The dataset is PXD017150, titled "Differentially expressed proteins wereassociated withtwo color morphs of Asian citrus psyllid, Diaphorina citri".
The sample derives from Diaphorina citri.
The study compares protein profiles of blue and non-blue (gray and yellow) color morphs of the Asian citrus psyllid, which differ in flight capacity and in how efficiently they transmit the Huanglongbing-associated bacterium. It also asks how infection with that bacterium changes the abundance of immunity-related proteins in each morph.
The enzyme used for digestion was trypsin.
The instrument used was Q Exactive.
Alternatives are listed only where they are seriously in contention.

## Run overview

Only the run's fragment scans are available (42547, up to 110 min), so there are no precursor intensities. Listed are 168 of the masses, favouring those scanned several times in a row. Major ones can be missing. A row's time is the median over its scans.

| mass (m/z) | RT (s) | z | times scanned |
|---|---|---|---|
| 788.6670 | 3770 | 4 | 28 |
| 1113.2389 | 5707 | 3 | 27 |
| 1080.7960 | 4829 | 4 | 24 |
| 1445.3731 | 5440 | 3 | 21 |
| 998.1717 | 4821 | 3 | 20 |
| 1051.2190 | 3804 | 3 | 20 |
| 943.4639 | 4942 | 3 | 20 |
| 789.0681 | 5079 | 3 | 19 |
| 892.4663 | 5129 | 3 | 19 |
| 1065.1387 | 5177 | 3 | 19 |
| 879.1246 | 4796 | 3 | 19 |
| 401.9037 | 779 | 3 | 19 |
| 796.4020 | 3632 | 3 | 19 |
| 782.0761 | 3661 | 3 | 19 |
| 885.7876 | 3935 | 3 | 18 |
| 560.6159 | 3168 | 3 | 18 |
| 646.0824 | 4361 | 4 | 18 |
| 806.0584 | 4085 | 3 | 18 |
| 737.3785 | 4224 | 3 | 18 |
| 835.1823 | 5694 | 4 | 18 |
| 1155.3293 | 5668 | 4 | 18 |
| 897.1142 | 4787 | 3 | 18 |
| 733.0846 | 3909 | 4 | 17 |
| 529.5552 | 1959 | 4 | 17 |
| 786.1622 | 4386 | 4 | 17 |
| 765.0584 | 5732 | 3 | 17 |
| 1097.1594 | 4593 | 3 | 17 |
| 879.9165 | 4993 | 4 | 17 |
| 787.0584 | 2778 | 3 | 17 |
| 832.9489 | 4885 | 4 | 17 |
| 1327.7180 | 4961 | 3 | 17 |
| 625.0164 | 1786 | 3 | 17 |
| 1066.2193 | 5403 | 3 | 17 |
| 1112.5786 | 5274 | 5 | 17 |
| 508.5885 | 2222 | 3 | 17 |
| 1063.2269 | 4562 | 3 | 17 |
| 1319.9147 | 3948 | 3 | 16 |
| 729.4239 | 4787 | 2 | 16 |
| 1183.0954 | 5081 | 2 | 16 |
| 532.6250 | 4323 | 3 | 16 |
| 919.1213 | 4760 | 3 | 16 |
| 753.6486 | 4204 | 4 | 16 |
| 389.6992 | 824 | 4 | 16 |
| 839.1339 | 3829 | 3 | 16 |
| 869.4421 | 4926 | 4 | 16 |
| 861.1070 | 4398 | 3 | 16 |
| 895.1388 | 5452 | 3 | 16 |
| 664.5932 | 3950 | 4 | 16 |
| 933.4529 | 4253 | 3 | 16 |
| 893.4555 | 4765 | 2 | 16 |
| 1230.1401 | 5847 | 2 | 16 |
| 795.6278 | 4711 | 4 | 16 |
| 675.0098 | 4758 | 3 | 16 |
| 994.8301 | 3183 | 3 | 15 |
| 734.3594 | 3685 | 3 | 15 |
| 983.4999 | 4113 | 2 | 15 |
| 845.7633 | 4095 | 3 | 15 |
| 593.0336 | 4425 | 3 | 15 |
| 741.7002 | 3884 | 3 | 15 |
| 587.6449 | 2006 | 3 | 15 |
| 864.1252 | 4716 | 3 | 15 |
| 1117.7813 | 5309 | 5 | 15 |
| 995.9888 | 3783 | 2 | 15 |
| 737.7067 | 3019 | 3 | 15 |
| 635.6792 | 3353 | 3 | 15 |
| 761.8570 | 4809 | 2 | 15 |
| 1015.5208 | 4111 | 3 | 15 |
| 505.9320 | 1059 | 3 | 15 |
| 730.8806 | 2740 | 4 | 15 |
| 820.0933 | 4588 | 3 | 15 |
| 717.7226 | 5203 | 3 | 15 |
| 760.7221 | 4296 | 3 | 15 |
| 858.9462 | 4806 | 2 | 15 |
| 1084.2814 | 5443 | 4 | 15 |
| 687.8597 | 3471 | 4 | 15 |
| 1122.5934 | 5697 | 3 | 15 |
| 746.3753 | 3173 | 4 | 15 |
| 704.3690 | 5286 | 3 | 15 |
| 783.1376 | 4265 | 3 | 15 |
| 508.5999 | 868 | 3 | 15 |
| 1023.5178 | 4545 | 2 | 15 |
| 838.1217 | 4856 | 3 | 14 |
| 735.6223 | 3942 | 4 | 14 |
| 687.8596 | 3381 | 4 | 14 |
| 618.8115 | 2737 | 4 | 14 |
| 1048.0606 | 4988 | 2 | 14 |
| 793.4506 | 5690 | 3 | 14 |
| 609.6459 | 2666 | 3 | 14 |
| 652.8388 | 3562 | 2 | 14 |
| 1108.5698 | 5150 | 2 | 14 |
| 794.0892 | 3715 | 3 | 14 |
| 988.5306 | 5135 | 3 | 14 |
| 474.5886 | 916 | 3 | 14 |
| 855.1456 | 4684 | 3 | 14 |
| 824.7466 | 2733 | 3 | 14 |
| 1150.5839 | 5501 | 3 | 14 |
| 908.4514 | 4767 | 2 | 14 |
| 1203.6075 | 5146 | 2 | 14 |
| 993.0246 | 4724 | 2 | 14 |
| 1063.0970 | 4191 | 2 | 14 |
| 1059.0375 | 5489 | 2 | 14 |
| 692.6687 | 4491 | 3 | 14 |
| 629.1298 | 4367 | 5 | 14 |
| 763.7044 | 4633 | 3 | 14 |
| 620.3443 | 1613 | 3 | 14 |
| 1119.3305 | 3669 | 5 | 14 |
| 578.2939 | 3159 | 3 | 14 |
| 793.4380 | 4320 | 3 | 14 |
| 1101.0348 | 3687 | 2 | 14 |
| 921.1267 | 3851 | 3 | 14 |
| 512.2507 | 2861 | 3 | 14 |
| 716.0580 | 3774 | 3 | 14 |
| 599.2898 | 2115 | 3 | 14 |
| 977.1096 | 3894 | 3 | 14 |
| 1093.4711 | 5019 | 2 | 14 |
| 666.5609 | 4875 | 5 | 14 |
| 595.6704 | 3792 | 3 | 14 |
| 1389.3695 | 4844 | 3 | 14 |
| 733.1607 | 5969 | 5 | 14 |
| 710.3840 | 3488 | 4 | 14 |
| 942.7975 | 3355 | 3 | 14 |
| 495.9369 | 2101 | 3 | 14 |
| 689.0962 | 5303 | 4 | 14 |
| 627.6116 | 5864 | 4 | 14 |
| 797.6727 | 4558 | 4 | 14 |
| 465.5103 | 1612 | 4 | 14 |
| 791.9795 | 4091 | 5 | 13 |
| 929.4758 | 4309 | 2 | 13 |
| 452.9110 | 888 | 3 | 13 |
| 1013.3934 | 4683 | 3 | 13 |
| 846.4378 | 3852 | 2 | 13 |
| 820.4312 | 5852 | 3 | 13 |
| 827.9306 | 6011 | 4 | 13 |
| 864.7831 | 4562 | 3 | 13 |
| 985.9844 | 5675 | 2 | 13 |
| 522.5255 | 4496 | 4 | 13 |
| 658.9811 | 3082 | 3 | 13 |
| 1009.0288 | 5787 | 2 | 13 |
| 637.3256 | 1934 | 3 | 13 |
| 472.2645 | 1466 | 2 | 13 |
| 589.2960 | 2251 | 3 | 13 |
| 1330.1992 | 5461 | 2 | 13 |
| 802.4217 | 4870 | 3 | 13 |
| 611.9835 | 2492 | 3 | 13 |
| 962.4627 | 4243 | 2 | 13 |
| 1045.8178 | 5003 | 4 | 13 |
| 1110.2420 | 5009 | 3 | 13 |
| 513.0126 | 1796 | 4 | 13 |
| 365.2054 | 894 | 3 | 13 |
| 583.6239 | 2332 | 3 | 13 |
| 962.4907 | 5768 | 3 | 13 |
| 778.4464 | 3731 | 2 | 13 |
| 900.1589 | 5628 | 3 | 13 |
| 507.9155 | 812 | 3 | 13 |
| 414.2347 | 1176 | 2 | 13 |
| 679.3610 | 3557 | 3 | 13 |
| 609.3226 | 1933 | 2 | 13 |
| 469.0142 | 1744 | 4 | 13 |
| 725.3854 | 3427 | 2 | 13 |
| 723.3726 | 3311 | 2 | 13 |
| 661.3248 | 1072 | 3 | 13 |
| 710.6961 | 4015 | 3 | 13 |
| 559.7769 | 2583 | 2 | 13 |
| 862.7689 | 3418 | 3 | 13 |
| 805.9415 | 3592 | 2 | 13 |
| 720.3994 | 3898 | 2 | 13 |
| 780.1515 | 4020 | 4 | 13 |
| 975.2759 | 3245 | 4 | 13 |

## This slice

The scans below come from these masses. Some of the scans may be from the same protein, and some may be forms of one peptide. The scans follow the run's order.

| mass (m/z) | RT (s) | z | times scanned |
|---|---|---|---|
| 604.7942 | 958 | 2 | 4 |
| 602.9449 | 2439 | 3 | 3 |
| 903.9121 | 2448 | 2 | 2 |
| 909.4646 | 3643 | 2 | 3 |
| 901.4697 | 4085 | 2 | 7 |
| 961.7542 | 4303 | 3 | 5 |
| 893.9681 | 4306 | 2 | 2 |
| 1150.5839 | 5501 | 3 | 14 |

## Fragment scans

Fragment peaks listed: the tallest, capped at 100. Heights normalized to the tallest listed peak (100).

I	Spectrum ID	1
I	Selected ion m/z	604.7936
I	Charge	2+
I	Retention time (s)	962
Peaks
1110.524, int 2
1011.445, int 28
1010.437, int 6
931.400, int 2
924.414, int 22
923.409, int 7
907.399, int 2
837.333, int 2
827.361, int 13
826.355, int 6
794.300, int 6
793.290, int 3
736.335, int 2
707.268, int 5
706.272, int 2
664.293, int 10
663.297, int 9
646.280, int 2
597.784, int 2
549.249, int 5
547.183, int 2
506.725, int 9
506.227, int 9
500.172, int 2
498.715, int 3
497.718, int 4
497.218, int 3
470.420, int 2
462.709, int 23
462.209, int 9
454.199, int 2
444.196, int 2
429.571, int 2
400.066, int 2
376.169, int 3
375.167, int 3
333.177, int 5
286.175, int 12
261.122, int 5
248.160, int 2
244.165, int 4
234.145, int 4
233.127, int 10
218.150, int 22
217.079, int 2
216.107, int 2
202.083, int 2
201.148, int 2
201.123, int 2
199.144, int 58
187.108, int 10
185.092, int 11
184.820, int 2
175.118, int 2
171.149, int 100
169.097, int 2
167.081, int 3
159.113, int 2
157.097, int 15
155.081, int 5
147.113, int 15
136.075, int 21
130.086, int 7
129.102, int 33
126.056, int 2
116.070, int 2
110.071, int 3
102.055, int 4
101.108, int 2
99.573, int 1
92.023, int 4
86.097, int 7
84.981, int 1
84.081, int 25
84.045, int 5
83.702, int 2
Top candidate: VVSPYNSEDAK - near certain, 99%
Protein: Pyruvate dehydrogenase E1 component subunit beta (LOC103507242, A0A3Q0INT3)
Peaks accounted for: imm. E-H2O 84.045; imm. K-NH3 84.081; imm. K 101.108; imm. E 102.055; y(1)-H2O 129.102; y(1)-NH3 130.086; imm. Y 136.075; y(1) 147.113; internal SP-CO 157.097; internal VS-CO 159.113; internal SP-H2O 167.081; internal VS-H2O 169.097; a(2) 171.149; internal SP 185.092; internal VS 187.108; b(2) 199.144; y(2)-NH3 201.123; internal NS 202.083; y(2) 218.150; internal PY-CO 233.127; internal PY 261.122; b(3) 286.175; y(3) 333.177; internal PYN 375.167; y(8)²⁺ 462.209; y(5) 549.249; y(6) 663.297; y(7) 826.355; y(8) 923.409; y(9) 1010.437

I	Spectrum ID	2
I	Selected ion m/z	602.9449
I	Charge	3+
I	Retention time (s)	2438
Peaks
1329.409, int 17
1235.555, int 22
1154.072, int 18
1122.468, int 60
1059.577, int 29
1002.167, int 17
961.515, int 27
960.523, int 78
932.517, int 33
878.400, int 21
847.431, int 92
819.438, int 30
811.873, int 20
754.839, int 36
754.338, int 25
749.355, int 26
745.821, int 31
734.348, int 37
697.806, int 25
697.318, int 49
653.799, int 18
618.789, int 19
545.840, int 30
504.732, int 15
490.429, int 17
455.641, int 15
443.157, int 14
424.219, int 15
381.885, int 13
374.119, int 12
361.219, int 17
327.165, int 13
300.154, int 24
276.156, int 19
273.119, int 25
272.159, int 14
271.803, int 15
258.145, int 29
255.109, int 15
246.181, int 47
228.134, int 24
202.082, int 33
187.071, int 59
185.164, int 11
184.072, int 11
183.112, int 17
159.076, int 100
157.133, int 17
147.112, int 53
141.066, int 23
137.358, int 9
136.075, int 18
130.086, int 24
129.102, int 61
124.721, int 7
Top candidate: DALNSALDEEMARDEK - near certain, 99%
Protein: Pyruvate dehydrogenase E1 component subunit beta (LOC103507242, A0A3Q0INT3)
Peaks accounted for: y(1)-H2O 129.102; y(1)-NH3 130.086; y(1) 147.112; a(2) 159.076; b(2) 187.071; internal NSA-H2O 255.109; y(2)-H2O 258.145; a(3) 272.159; internal NSA 273.119; y(2) 276.156; b(3) 300.154; internal DEE 374.119; y(11)²⁺ 653.799; y(12)²⁺ 697.318; y(13)-NH3²⁺ 745.821; y(6) 749.355; y(13)²⁺ 754.338; y(13)²⁺+i 754.839; y(7) 878.400; y(9) 1122.468; y(10) 1235.555

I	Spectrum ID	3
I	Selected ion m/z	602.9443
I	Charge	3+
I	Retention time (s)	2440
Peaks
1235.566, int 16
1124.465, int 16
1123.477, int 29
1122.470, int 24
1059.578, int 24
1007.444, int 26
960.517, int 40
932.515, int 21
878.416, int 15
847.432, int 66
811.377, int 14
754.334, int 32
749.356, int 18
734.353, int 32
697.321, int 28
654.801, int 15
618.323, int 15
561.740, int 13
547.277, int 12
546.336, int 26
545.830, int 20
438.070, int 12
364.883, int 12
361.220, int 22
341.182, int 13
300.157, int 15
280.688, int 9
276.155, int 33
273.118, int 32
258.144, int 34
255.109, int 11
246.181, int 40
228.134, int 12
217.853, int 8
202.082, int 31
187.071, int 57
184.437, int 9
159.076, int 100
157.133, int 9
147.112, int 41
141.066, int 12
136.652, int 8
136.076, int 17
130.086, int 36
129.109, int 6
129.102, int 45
Same precursor as scan 2 and at about the same time. Recurring here: scan 2's y(1), y(2), y(6), y(7), y(9), y(10), y(12)²⁺ and y(13)²⁺.
Top candidate: DALNSALDEEMARDEK - near certain, 99%
Protein: Pyruvate dehydrogenase E1 component subunit beta (LOC103507242, A0A3Q0INT3)
Peaks accounted for: y(1)-H2O 129.102; y(1)-NH3 130.086; y(1) 147.112; a(2) 159.076; b(2) 187.071; internal NS 202.082; internal LN 228.134; internal NSA-H2O 255.109; y(2)-H2O 258.144; internal NSA 273.118; y(2) 276.155; b(3) 300.157; y(4) 547.277; y(9)²⁺ 561.740; y(5) 618.323; y(12)²⁺ 697.321; y(6) 749.356; y(13)²⁺ 754.334; y(7) 878.416; y(8) 1007.444; y(9) 1122.470; y(9)+i 1123.477; y(10) 1235.566

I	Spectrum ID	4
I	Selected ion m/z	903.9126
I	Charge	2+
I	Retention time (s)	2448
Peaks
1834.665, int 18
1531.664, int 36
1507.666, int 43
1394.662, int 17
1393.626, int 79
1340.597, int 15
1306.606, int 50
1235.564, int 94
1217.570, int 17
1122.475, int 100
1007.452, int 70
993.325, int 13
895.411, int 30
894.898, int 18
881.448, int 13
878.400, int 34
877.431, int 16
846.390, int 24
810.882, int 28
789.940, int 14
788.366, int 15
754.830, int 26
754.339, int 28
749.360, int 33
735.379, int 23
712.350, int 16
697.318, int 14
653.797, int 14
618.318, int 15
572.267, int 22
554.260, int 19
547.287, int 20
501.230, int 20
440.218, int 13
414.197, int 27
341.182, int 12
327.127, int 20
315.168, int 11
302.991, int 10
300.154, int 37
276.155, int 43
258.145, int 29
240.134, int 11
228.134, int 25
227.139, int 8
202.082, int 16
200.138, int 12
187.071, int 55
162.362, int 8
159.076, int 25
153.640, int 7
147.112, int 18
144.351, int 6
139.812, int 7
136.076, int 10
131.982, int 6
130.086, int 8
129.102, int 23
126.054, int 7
Same neutral mass as scan 3, at another charge and at about the same time. The peaks in common include scan 3's y(5), y(6), y(7), y(8), y(9), y(10), y(12)²⁺ and y(13)²⁺.
Top candidate: DALNSALDEEMARDEK - near certain, 99%
Protein: Pyruvate dehydrogenase E1 component subunit beta (LOC103507242, A0A3Q0INT3)
Peaks accounted for: y(1)-H2O 129.102; y(1)-NH3 130.086; y(1) 147.112; a(2) 159.076; b(2) 187.071; internal LN-CO 200.138; internal NS 202.082; internal LN 228.134; y(2)-H2O 258.145; y(2) 276.155; b(3) 300.154; internal LNS 315.168; b(4) 414.197; b(5) 501.230; y(4) 547.287; b(6)-H2O 554.260; b(6) 572.267; y(5) 618.318; y(11)²⁺ 653.797; y(12)²⁺ 697.318; y(6) 749.360; y(13)²⁺ 754.339; y(14)²⁺ 810.882; y(15)²⁺ 846.390; y(7) 878.400; precursor-H2O²⁺ 894.898; y(8) 1007.452; y(9) 1122.475; y(10) 1235.564; y(11) 1306.606; y(12) 1393.626; y(13) 1507.666; b(14) 1531.664

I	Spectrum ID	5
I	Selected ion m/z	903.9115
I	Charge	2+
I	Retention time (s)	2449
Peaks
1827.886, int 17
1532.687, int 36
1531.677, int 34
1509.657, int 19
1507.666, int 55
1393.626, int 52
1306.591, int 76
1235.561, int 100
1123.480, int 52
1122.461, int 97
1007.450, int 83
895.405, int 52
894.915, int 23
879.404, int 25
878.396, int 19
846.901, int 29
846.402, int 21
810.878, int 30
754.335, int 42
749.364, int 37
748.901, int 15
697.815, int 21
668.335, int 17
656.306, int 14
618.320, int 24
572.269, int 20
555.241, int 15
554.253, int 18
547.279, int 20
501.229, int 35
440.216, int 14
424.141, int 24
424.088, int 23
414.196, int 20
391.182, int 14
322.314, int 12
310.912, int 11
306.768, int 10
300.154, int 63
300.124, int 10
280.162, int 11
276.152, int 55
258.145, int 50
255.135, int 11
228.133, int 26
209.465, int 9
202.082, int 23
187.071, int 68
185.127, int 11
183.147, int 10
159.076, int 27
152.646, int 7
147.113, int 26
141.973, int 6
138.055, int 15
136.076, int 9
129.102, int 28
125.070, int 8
The same precursor as scan 4 and at about the same time. The peaks in common include scan 4's y(9), y(10), y(11), y(12), y(13), y(13)²⁺, y(14)²⁺ and y(15)²⁺.
Top candidate: DALNSALDEEMARDEK - near certain, 99%
Protein: Pyruvate dehydrogenase E1 component subunit beta (LOC103507242, A0A3Q0INT3)
Peaks accounted for: y(1)-H2O 129.102; y(1) 147.113; a(2) 159.076; internal AL 185.127; b(2) 187.071; internal NS 202.082; internal LN 228.133; y(2)-H2O 258.145; y(2) 276.152; b(3) 300.154; y(3) 391.182; b(4) 414.196; b(5) 501.229; y(4) 547.279; b(6)-H2O 554.253; b(6)-NH3 555.241; b(6) 572.269; y(5) 618.320; b(7)-NH3 668.335; y(6) 749.364; y(13)²⁺ 754.335; y(14)²⁺ 810.878; y(15)²⁺ 846.402; y(15)²⁺+i 846.901; y(7) 878.396; precursor-H2O²⁺ 894.915; precursor-NH3²⁺ 895.405; y(8) 1007.450; y(9) 1122.461; y(10) 1235.561; y(11) 1306.591; y(12) 1393.626; y(13) 1507.666; b(14) 1531.677; b(14)+i 1532.687

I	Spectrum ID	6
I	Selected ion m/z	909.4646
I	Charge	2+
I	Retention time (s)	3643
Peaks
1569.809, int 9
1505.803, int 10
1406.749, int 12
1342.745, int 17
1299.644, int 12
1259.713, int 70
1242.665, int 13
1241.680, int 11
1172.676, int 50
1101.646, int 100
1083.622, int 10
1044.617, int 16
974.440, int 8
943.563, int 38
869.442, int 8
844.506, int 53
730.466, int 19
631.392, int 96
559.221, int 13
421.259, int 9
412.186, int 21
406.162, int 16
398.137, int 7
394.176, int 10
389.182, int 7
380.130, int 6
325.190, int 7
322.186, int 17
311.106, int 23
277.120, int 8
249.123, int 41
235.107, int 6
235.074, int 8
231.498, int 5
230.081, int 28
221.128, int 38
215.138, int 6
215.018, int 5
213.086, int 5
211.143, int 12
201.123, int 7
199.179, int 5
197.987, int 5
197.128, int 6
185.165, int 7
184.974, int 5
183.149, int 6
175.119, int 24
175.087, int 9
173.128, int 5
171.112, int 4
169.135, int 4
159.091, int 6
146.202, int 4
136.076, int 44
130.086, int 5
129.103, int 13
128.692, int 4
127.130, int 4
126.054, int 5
Top candidate: TFYM(+15.99)SAGTVNVPIVFR - near certain, 99%
Protein: Pyruvate dehydrogenase E1 component subunit beta (LOC103507242, A0A3Q0INT3)
Peaks accounted for: imm. Y 136.076; internal VP-CO 169.135; internal TV-CO 173.128; y(1) 175.119; internal PI-CO 183.149; internal VP 197.128; internal TV 201.123; internal PI 211.143; a(2) 221.128; internal M(+15.99)S 235.074; b(2) 249.123; internal YM(+15.99) 311.106; y(2) 322.186; internal YM(+15.99)S-H2O 380.130; b(3)-H2O 394.176; internal YM(+15.99)S 398.137; b(3) 412.186; y(3) 421.259; b(4) 559.221; y(5) 631.392; y(6) 730.466; y(7) 844.506; y(8) 943.563; b(9) 974.440; y(9) 1044.617; y(10)-H2O 1083.622; y(10) 1101.646; y(11) 1172.676; y(12) 1259.713; y(13)-CH4SO 1342.745; y(13) 1406.749; y(14)-CH4SO 1505.803; y(14) 1569.809

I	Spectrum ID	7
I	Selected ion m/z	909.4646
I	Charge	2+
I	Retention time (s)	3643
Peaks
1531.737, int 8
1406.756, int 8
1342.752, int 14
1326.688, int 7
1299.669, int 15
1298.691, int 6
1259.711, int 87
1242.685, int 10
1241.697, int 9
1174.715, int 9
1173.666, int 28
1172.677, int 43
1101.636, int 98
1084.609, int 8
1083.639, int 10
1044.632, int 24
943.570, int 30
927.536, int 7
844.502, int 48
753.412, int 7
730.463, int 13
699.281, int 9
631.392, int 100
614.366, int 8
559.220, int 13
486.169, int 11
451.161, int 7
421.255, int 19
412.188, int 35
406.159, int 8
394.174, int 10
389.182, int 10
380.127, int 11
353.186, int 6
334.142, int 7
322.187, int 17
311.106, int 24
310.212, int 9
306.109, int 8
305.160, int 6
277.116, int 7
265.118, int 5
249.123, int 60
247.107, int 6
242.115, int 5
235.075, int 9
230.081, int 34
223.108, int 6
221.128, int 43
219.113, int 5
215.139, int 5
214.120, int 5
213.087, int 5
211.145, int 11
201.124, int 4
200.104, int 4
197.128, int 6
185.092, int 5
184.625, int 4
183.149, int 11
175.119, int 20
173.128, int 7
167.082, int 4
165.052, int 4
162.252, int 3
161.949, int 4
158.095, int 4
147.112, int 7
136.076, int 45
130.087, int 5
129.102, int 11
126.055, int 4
The same precursor as scan 6 and at about the same time. The peaks in common include scan 6's y(5), y(6), y(7), y(8), y(10), y(11), y(12) and y(13).
Top candidate: TFYM(+15.99)SAGTVNVPIVFR - near certain, 99%
Protein: Pyruvate dehydrogenase E1 component subunit beta (LOC103507242, A0A3Q0INT3)
Peaks accounted for: imm. Y 136.076; y(1)-NH3 158.095; internal TV-CO 173.128; y(1) 175.119; internal PI-CO 183.149; internal VP 197.128; internal TV 201.124; internal PI 211.145; internal VN 214.120; a(2) 221.128; internal M(+15.99)S 235.075; b(2) 249.123; y(2)-NH3 305.160; internal M(+15.99)SA 306.109; internal VPI 310.212; internal YM(+15.99) 311.106; y(2) 322.187; b(3)-H2O 394.174; b(3) 412.188; y(3) 421.255; b(4) 559.220; y(5)-NH3 614.366; y(5) 631.392; b(6)-H2O 699.281; y(6) 730.463; y(7) 844.502; y(8) 943.570; y(10)-H2O 1083.639; y(10)-NH3 1084.609; y(10) 1101.636; y(11) 1172.677; y(12)-H2O 1241.697; y(12)-NH3 1242.685; y(12) 1259.711; y(13)-CH4SO 1342.752; y(13) 1406.756

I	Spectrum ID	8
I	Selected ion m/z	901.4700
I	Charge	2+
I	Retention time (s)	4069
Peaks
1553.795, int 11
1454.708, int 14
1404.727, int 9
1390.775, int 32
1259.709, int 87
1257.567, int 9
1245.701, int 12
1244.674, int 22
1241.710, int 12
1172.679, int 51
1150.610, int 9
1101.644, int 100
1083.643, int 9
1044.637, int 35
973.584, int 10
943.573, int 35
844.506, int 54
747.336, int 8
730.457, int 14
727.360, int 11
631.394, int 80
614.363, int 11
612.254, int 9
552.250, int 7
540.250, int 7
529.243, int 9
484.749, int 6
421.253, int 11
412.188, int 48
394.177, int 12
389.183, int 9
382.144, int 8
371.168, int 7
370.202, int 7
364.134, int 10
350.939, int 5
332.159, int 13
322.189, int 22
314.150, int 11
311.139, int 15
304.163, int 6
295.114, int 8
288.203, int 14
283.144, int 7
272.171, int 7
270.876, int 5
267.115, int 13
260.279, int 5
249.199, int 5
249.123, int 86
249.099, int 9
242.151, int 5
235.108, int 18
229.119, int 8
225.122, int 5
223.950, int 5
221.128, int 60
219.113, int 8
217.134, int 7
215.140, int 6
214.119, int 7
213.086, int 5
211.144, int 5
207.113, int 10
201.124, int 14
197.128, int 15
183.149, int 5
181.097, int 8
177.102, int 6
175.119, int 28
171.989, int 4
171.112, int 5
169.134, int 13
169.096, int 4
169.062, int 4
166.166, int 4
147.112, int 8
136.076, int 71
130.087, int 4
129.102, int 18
Against scan 6, the neutral mass is about 15.99 Da lighter. The peaks in common include that scan's y(3), y(5), y(6), y(7), y(8), y(10), y(11) and y(12). Moved by the same mass: that scan's y(14) to 1553.795.
Top candidate: TFYMSAGTVNVPIVFR - near certain, 99%
Protein: Pyruvate dehydrogenase E1 component subunit beta (LOC103507242, A0A3Q0INT3)
Peaks accounted for: imm. Y 136.076; internal VP-CO 169.134; y(1) 175.119; internal PI-CO 183.149; internal VP 197.128; internal TV 201.124; internal PI 211.144; internal VN 214.119; a(2) 221.128; b(2) 249.123; internal FY-CO 283.144; internal FY 311.139; y(2) 322.189; internal YMS-H2O 364.134; internal YMS 382.144; b(3)-H2O 394.177; b(3) 412.188; y(3) 421.253; b(5)-H2O 612.254; y(5)-NH3 614.363; y(5) 631.394; y(6) 730.457; y(7) 844.506; y(8) 943.573; y(10)-H2O 1083.643; y(10) 1101.644; y(11) 1172.679; y(12)-H2O 1241.710; y(12) 1259.709; y(14) 1553.795

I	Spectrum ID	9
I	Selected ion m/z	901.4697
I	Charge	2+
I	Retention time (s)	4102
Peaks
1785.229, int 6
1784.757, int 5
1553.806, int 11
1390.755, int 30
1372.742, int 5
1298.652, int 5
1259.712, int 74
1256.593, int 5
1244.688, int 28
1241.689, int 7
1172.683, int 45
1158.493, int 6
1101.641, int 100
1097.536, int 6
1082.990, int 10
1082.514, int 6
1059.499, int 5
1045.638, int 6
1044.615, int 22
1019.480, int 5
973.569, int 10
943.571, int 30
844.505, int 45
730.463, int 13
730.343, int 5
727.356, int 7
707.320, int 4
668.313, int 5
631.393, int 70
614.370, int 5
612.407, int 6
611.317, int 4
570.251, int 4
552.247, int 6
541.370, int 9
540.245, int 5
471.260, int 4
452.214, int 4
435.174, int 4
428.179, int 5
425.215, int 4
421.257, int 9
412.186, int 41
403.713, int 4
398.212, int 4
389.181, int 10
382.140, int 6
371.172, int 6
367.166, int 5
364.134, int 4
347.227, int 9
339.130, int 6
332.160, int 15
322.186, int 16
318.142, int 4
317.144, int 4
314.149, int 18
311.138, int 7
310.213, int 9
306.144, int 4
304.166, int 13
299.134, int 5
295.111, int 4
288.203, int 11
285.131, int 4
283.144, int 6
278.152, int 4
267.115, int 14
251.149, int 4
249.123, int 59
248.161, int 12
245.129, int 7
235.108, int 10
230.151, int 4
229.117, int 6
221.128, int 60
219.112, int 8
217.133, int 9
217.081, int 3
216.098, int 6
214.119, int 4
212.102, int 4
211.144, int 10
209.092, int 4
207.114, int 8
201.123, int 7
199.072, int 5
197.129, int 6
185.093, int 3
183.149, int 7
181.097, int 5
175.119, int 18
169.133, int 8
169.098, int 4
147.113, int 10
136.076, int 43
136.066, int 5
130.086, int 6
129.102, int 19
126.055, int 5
Same precursor as scan 8. Recurring here: that scan's y(5), y(6), y(7), y(8), y(10), y(11), y(12) and y(14).
Top candidate: TFYMSAGTVNVPIVFR - near certain, 99%
Protein: Pyruvate dehydrogenase E1 component subunit beta (LOC103507242, A0A3Q0INT3)
Peaks accounted for: imm. Y 136.076; internal VP-CO 169.133; y(1) 175.119; internal PI-CO 183.149; internal VP 197.129; internal TV 201.123; internal PI 211.144; internal VN 214.119; internal SAG 216.098; a(2) 221.128; b(2) 249.123; internal YM-CO 267.115; internal FY-CO 283.144; internal YM 295.111; internal VPI 310.213; internal FY 311.138; internal SAGT 317.144; y(2) 322.186; b(3) 412.186; y(3) 421.257; y(5)-NH3 614.370; y(5) 631.393; y(6) 730.463; y(7) 844.505; y(8) 943.571; y(9) 1044.615; y(10) 1101.641; y(11) 1172.683; y(12)-H2O 1241.689; y(12) 1259.712; y(13)-H2O 1372.742; y(13) 1390.755; y(14) 1553.806

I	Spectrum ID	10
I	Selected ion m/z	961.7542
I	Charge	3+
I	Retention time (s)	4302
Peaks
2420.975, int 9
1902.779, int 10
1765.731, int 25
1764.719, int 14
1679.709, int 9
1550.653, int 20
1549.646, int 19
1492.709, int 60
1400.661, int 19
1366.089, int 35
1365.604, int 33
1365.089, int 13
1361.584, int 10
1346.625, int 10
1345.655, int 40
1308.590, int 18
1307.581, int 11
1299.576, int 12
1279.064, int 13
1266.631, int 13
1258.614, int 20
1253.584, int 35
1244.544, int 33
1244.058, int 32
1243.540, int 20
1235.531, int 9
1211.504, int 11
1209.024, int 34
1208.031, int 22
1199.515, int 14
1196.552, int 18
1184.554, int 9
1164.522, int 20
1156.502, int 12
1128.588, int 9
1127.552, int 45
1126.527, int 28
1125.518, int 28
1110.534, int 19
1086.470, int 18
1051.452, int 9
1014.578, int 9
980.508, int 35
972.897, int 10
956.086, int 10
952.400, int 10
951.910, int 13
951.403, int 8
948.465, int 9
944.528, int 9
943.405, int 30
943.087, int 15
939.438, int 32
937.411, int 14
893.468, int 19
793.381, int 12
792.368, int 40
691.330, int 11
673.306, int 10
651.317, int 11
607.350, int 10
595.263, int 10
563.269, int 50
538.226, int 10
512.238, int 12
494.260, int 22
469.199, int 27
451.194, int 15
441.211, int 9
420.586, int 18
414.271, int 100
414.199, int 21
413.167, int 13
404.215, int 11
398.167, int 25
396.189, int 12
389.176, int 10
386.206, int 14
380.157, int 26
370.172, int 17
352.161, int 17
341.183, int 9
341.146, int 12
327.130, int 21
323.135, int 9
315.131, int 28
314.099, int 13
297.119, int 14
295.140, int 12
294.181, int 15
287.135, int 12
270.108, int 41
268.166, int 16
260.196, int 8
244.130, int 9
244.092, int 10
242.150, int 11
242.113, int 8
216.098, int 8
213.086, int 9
Top candidate: GPN(+0.98)GAASGVAAQHSQC(+45.99)FGAWFTQC(+45.99)PGLK - near certain, 98%
Protein: Pyruvate dehydrogenase E1 component subunit beta (LOC103507242, A0A3Q0INT3)
Peaks accounted for: internal ASG 216.098; a(3) 242.113; internal VAA 242.150; internal N(+0.98)GA 244.092; internal SGV 244.130; y(2) 260.196; internal PGL 268.166; b(3) 270.108; internal GAAS 287.135; internal N(+0.98)GAA 315.131; b(4) 327.130; internal PN(+0.98)GA 341.146; a(5) 370.172; b(5)-H2O 380.157; b(5) 398.167; y(4) 414.271; a(6) 441.211; b(6)-H2O 451.194; b(6) 469.199; b(7)-H2O 538.226; y(5) 563.269; b(14)-NH3²⁺ 595.263; y(6) 691.330; y(7) 792.368; y(8) 939.438; y(16)²⁺ 951.403; y(16)²⁺+i 951.910; precursor-NH3³⁺ 956.086; b(20)²⁺ 972.897; y(19)²⁺ 1086.470; y(9) 1125.518; y(9)+i 1126.527; y(21)²⁺ 1164.522; y(10) 1196.552; y(22)-NH3²⁺ 1199.515; y(22)²⁺ 1208.031; y(23)²⁺ 1243.540; y(11) 1253.584; y(24)²⁺ 1279.064; y(25)²⁺ 1307.581; y(26)²⁺ 1365.089; y(12) 1400.661; y(13) 1549.646; y(13)+i 1550.653; y(15) 1764.719; y(15)+i 1765.731

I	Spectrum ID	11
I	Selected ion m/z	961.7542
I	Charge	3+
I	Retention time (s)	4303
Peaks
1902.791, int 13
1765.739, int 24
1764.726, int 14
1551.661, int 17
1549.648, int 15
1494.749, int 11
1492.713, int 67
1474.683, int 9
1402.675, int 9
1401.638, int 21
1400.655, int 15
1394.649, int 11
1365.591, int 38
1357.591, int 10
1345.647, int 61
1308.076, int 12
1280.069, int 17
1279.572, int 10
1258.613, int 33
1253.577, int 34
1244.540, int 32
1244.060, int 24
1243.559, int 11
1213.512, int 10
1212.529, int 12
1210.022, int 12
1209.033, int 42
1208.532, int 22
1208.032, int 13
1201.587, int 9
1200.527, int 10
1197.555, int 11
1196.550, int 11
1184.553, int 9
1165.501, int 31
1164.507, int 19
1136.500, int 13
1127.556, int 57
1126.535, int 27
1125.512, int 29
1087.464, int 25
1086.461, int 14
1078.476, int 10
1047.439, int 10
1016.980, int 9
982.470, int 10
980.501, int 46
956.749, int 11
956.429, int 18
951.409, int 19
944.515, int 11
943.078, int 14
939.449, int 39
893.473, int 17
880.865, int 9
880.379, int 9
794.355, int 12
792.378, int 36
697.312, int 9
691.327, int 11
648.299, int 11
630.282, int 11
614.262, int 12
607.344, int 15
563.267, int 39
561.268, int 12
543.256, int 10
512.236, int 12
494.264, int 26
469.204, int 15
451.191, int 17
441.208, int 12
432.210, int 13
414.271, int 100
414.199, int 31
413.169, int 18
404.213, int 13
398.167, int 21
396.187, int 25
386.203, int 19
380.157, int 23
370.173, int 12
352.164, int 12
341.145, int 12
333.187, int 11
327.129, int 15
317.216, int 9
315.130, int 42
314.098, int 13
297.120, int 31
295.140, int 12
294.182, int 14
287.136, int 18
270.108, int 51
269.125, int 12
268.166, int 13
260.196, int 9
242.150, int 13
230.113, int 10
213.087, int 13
The same precursor as scan 10 and at about the same time. Shared peaks include scan 10's y(12), y(13), y(15), y(16)²⁺, y(19)²⁺, y(21)²⁺, y(22)²⁺ and y(23)²⁺.
Top candidate: GPN(+0.98)GAASGVAAQHSQC(+45.99)FGAWFTQC(+45.99)PGLK - very likely, 90%
Protein: Pyruvate dehydrogenase E1 component subunit beta (LOC103507242, A0A3Q0INT3)
Peaks accounted for: internal AAS 230.113; internal VAA 242.150; y(2) 260.196; internal PGL 268.166; b(3) 270.108; internal GAAS 287.136; internal N(+0.98)GAA 315.130; y(3) 317.216; b(4) 327.129; internal PN(+0.98)GA 341.145; a(5) 370.173; b(5)-H2O 380.157; b(5) 398.167; y(4) 414.271; a(6) 441.208; b(6)-H2O 451.191; b(6) 469.204; y(5) 563.267; y(6) 691.327; y(7) 792.378; y(8) 939.449; y(16)²⁺ 951.409; b(12) 982.470; y(19)²⁺ 1086.461; y(9) 1125.512; y(21)²⁺ 1164.507; y(10) 1196.550; y(10)+i 1197.555; y(22)²⁺ 1208.032; y(22)²⁺+i 1208.532; y(22)²⁺+2i 1209.033; y(23)²⁺ 1243.559; y(23)²⁺+i 1244.060; y(11) 1253.577; y(12) 1400.655; y(13) 1549.648; y(15) 1764.726; y(15)+i 1765.739

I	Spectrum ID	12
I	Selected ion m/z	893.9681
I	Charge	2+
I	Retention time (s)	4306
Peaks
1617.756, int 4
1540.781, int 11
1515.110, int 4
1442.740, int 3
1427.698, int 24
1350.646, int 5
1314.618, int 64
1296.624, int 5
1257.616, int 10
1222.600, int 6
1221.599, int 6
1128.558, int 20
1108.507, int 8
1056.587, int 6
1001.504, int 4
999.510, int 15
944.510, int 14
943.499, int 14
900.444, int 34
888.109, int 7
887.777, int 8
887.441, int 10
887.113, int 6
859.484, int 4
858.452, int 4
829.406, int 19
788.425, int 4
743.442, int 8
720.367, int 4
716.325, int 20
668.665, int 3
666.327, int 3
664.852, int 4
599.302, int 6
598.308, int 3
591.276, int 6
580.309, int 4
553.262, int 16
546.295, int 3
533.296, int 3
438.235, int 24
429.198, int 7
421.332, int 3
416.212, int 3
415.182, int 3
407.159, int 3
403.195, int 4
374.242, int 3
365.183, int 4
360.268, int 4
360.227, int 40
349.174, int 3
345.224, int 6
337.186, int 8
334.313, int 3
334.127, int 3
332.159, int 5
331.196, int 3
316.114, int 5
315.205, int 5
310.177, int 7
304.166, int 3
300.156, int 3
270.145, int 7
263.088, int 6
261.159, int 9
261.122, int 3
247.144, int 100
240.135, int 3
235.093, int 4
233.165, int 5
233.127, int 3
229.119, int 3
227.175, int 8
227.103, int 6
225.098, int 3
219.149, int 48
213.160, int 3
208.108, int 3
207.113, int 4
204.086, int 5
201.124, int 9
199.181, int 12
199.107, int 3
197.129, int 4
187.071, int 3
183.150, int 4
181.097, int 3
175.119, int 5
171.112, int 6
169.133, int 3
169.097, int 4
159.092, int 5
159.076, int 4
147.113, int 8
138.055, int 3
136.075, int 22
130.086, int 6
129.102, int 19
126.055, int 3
Top candidate: VFLLGEEVALYDGAYK - near certain, 99%
Protein: Pyruvate dehydrogenase E1 component subunit beta (LOC103507242, A0A3Q0INT3)
Peaks accounted for: y(1)-H2O 129.102; y(1)-NH3 130.086; imm. Y 136.075; y(1) 147.113; internal GE-CO 159.076; internal LG 171.112; internal GE 187.071; internal LL-CO 199.181; internal EV-CO 201.124; a(2) 219.149; internal LL 227.175; internal EV 229.119; internal FL-CO 233.165; b(2) 247.144; internal FL 261.159; internal LGE 300.156; y(2) 310.177; internal GEE 316.114; b(3) 360.227; internal FLL 374.242; internal GEEV 415.182; internal LGEE 429.198; y(4) 438.235; y(5) 553.262; y(6) 716.325; b(7) 788.425; y(7) 829.406; y(8) 900.444; y(9) 999.510; y(10) 1128.558; y(11) 1257.616; y(12)-H2O 1296.624; y(12) 1314.618; y(13) 1427.698; y(14) 1540.781

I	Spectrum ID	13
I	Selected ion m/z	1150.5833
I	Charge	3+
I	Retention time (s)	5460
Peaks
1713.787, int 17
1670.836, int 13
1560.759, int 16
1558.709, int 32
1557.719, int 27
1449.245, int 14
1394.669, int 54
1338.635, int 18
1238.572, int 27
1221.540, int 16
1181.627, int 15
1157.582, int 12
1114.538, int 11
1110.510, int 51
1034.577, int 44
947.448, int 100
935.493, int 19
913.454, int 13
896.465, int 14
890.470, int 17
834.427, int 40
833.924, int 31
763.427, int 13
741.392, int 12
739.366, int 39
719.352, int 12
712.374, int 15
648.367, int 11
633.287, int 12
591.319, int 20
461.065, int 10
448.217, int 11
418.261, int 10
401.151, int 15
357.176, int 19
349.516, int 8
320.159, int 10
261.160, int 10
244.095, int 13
Top candidate: AAIRDPDPVVFLENELLYGVQYPMGDEALSK - very likely, 90%
Protein: Pyruvate dehydrogenase E1 component subunit beta (LOC103507242, A0A3Q0INT3)
Peaks accounted for: internal FL 261.160; internal YGV 320.159; internal LEN 357.176; internal PMGD 401.151; y(4) 418.261; internal YGVQ 448.217; b(11)²⁺ 591.319; b(13)²⁺ 712.374; y(7) 719.352; b(7) 739.366; b(15)²⁺ 833.924; b(15)²⁺+i 834.427; b(16)²⁺ 890.470; b(9) 935.493; y(9) 947.448; b(10) 1034.577; y(10) 1110.510; b(11) 1181.627; y(11)-NH3 1221.540; y(11) 1238.572; y(13) 1394.669; y(14) 1557.719; y(14)+i 1558.709; y(15) 1670.836

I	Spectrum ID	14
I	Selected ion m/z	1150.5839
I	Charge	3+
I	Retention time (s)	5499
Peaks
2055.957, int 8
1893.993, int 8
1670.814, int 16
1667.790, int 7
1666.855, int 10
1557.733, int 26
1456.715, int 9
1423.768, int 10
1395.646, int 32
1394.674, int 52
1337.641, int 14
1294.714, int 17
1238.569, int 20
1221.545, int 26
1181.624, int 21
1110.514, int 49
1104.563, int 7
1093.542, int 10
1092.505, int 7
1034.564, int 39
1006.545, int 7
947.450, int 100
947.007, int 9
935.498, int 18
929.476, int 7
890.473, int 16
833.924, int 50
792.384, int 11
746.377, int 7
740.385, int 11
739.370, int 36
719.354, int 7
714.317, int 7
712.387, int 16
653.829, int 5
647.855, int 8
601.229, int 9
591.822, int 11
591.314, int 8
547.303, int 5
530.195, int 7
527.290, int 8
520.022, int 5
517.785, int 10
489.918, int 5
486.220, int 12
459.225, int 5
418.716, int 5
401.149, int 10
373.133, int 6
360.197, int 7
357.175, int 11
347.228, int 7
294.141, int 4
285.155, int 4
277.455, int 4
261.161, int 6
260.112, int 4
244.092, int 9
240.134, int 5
Same precursor as scan 13. Shared peaks include that scan's b(16)²⁺, y(7), y(9), y(10), y(11), y(13), y(14) and y(15).
Top candidate: AAIRDPDPVVFLENELLYGVQYPMGDEALSK - near certain, 99%
Protein: Pyruvate dehydrogenase E1 component subunit beta (LOC103507242, A0A3Q0INT3)
Peaks accounted for: internal EN 244.092; internal FL 261.161; internal GVQ 285.155; y(3) 347.228; internal LEN 357.175; internal ENE 373.133; internal PMGD 401.149; b(8)²⁺ 418.716; internal LENE 486.220; b(10)²⁺ 517.785; b(5) 527.290; internal PMGDE 530.195; y(5) 547.303; b(11)²⁺ 591.314; internal PMGDEA 601.229; b(12)²⁺ 647.855; b(13)²⁺ 712.387; y(7) 719.354; b(7) 739.370; b(15)²⁺ 833.924; b(16)²⁺ 890.473; b(9) 935.498; b(17)²⁺ 947.007; y(9) 947.450; b(10) 1034.564; y(10)-H2O 1092.505; y(10) 1110.514; b(11) 1181.624; y(11)-NH3 1221.545; y(11) 1238.569; b(12) 1294.714; y(12) 1337.641; y(13) 1394.674; b(13) 1423.768; y(14) 1557.733; b(15) 1666.855; y(15) 1670.814

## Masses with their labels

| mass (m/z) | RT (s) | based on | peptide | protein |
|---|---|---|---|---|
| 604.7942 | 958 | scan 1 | VVSPYNSEDAK | Pyruvate dehydrogenase E1 component subunit beta (A0A3Q0INT3) |
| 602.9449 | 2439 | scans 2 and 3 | DALNSALDEEMARDEK | Pyruvate dehydrogenase E1 component subunit beta (A0A3Q0INT3) |
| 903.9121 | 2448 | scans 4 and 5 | DALNSALDEEMARDEK | Pyruvate dehydrogenase E1 component subunit beta (A0A3Q0INT3) |
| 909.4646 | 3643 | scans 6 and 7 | TFYM(+15.99)SAGTVNVPIVFR | Pyruvate dehydrogenase E1 component subunit beta (A0A3Q0INT3) |
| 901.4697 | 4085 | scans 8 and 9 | TFYMSAGTVNVPIVFR | Pyruvate dehydrogenase E1 component subunit beta (A0A3Q0INT3) |
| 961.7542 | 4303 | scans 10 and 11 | GPN(+0.98)GAASGVAAQHSQC(+45.99)FGAWFTQC(+45.99)PGLK | Pyruvate dehydrogenase E1 component subunit beta (A0A3Q0INT3) |
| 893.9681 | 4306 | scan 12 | VFLLGEEVALYDGAYK | Pyruvate dehydrogenase E1 component subunit beta (A0A3Q0INT3) |
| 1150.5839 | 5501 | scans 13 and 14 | AAIRDPDPVVFLENELLYGVQYPMGDEALSK | Pyruvate dehydrogenase E1 component subunit beta (A0A3Q0INT3) |

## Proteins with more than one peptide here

- Scans 1, 2, 3, 4, 5, 6, 7, 8, 9, 10, 11, 12, 13 and 14: 6 peptides of Pyruvate dehydrogenase E1 component subunit beta (LOC103507242, A0A3Q0INT3). These scans cover residues 30-61, 123-177 and 182-212 of its 247 residues.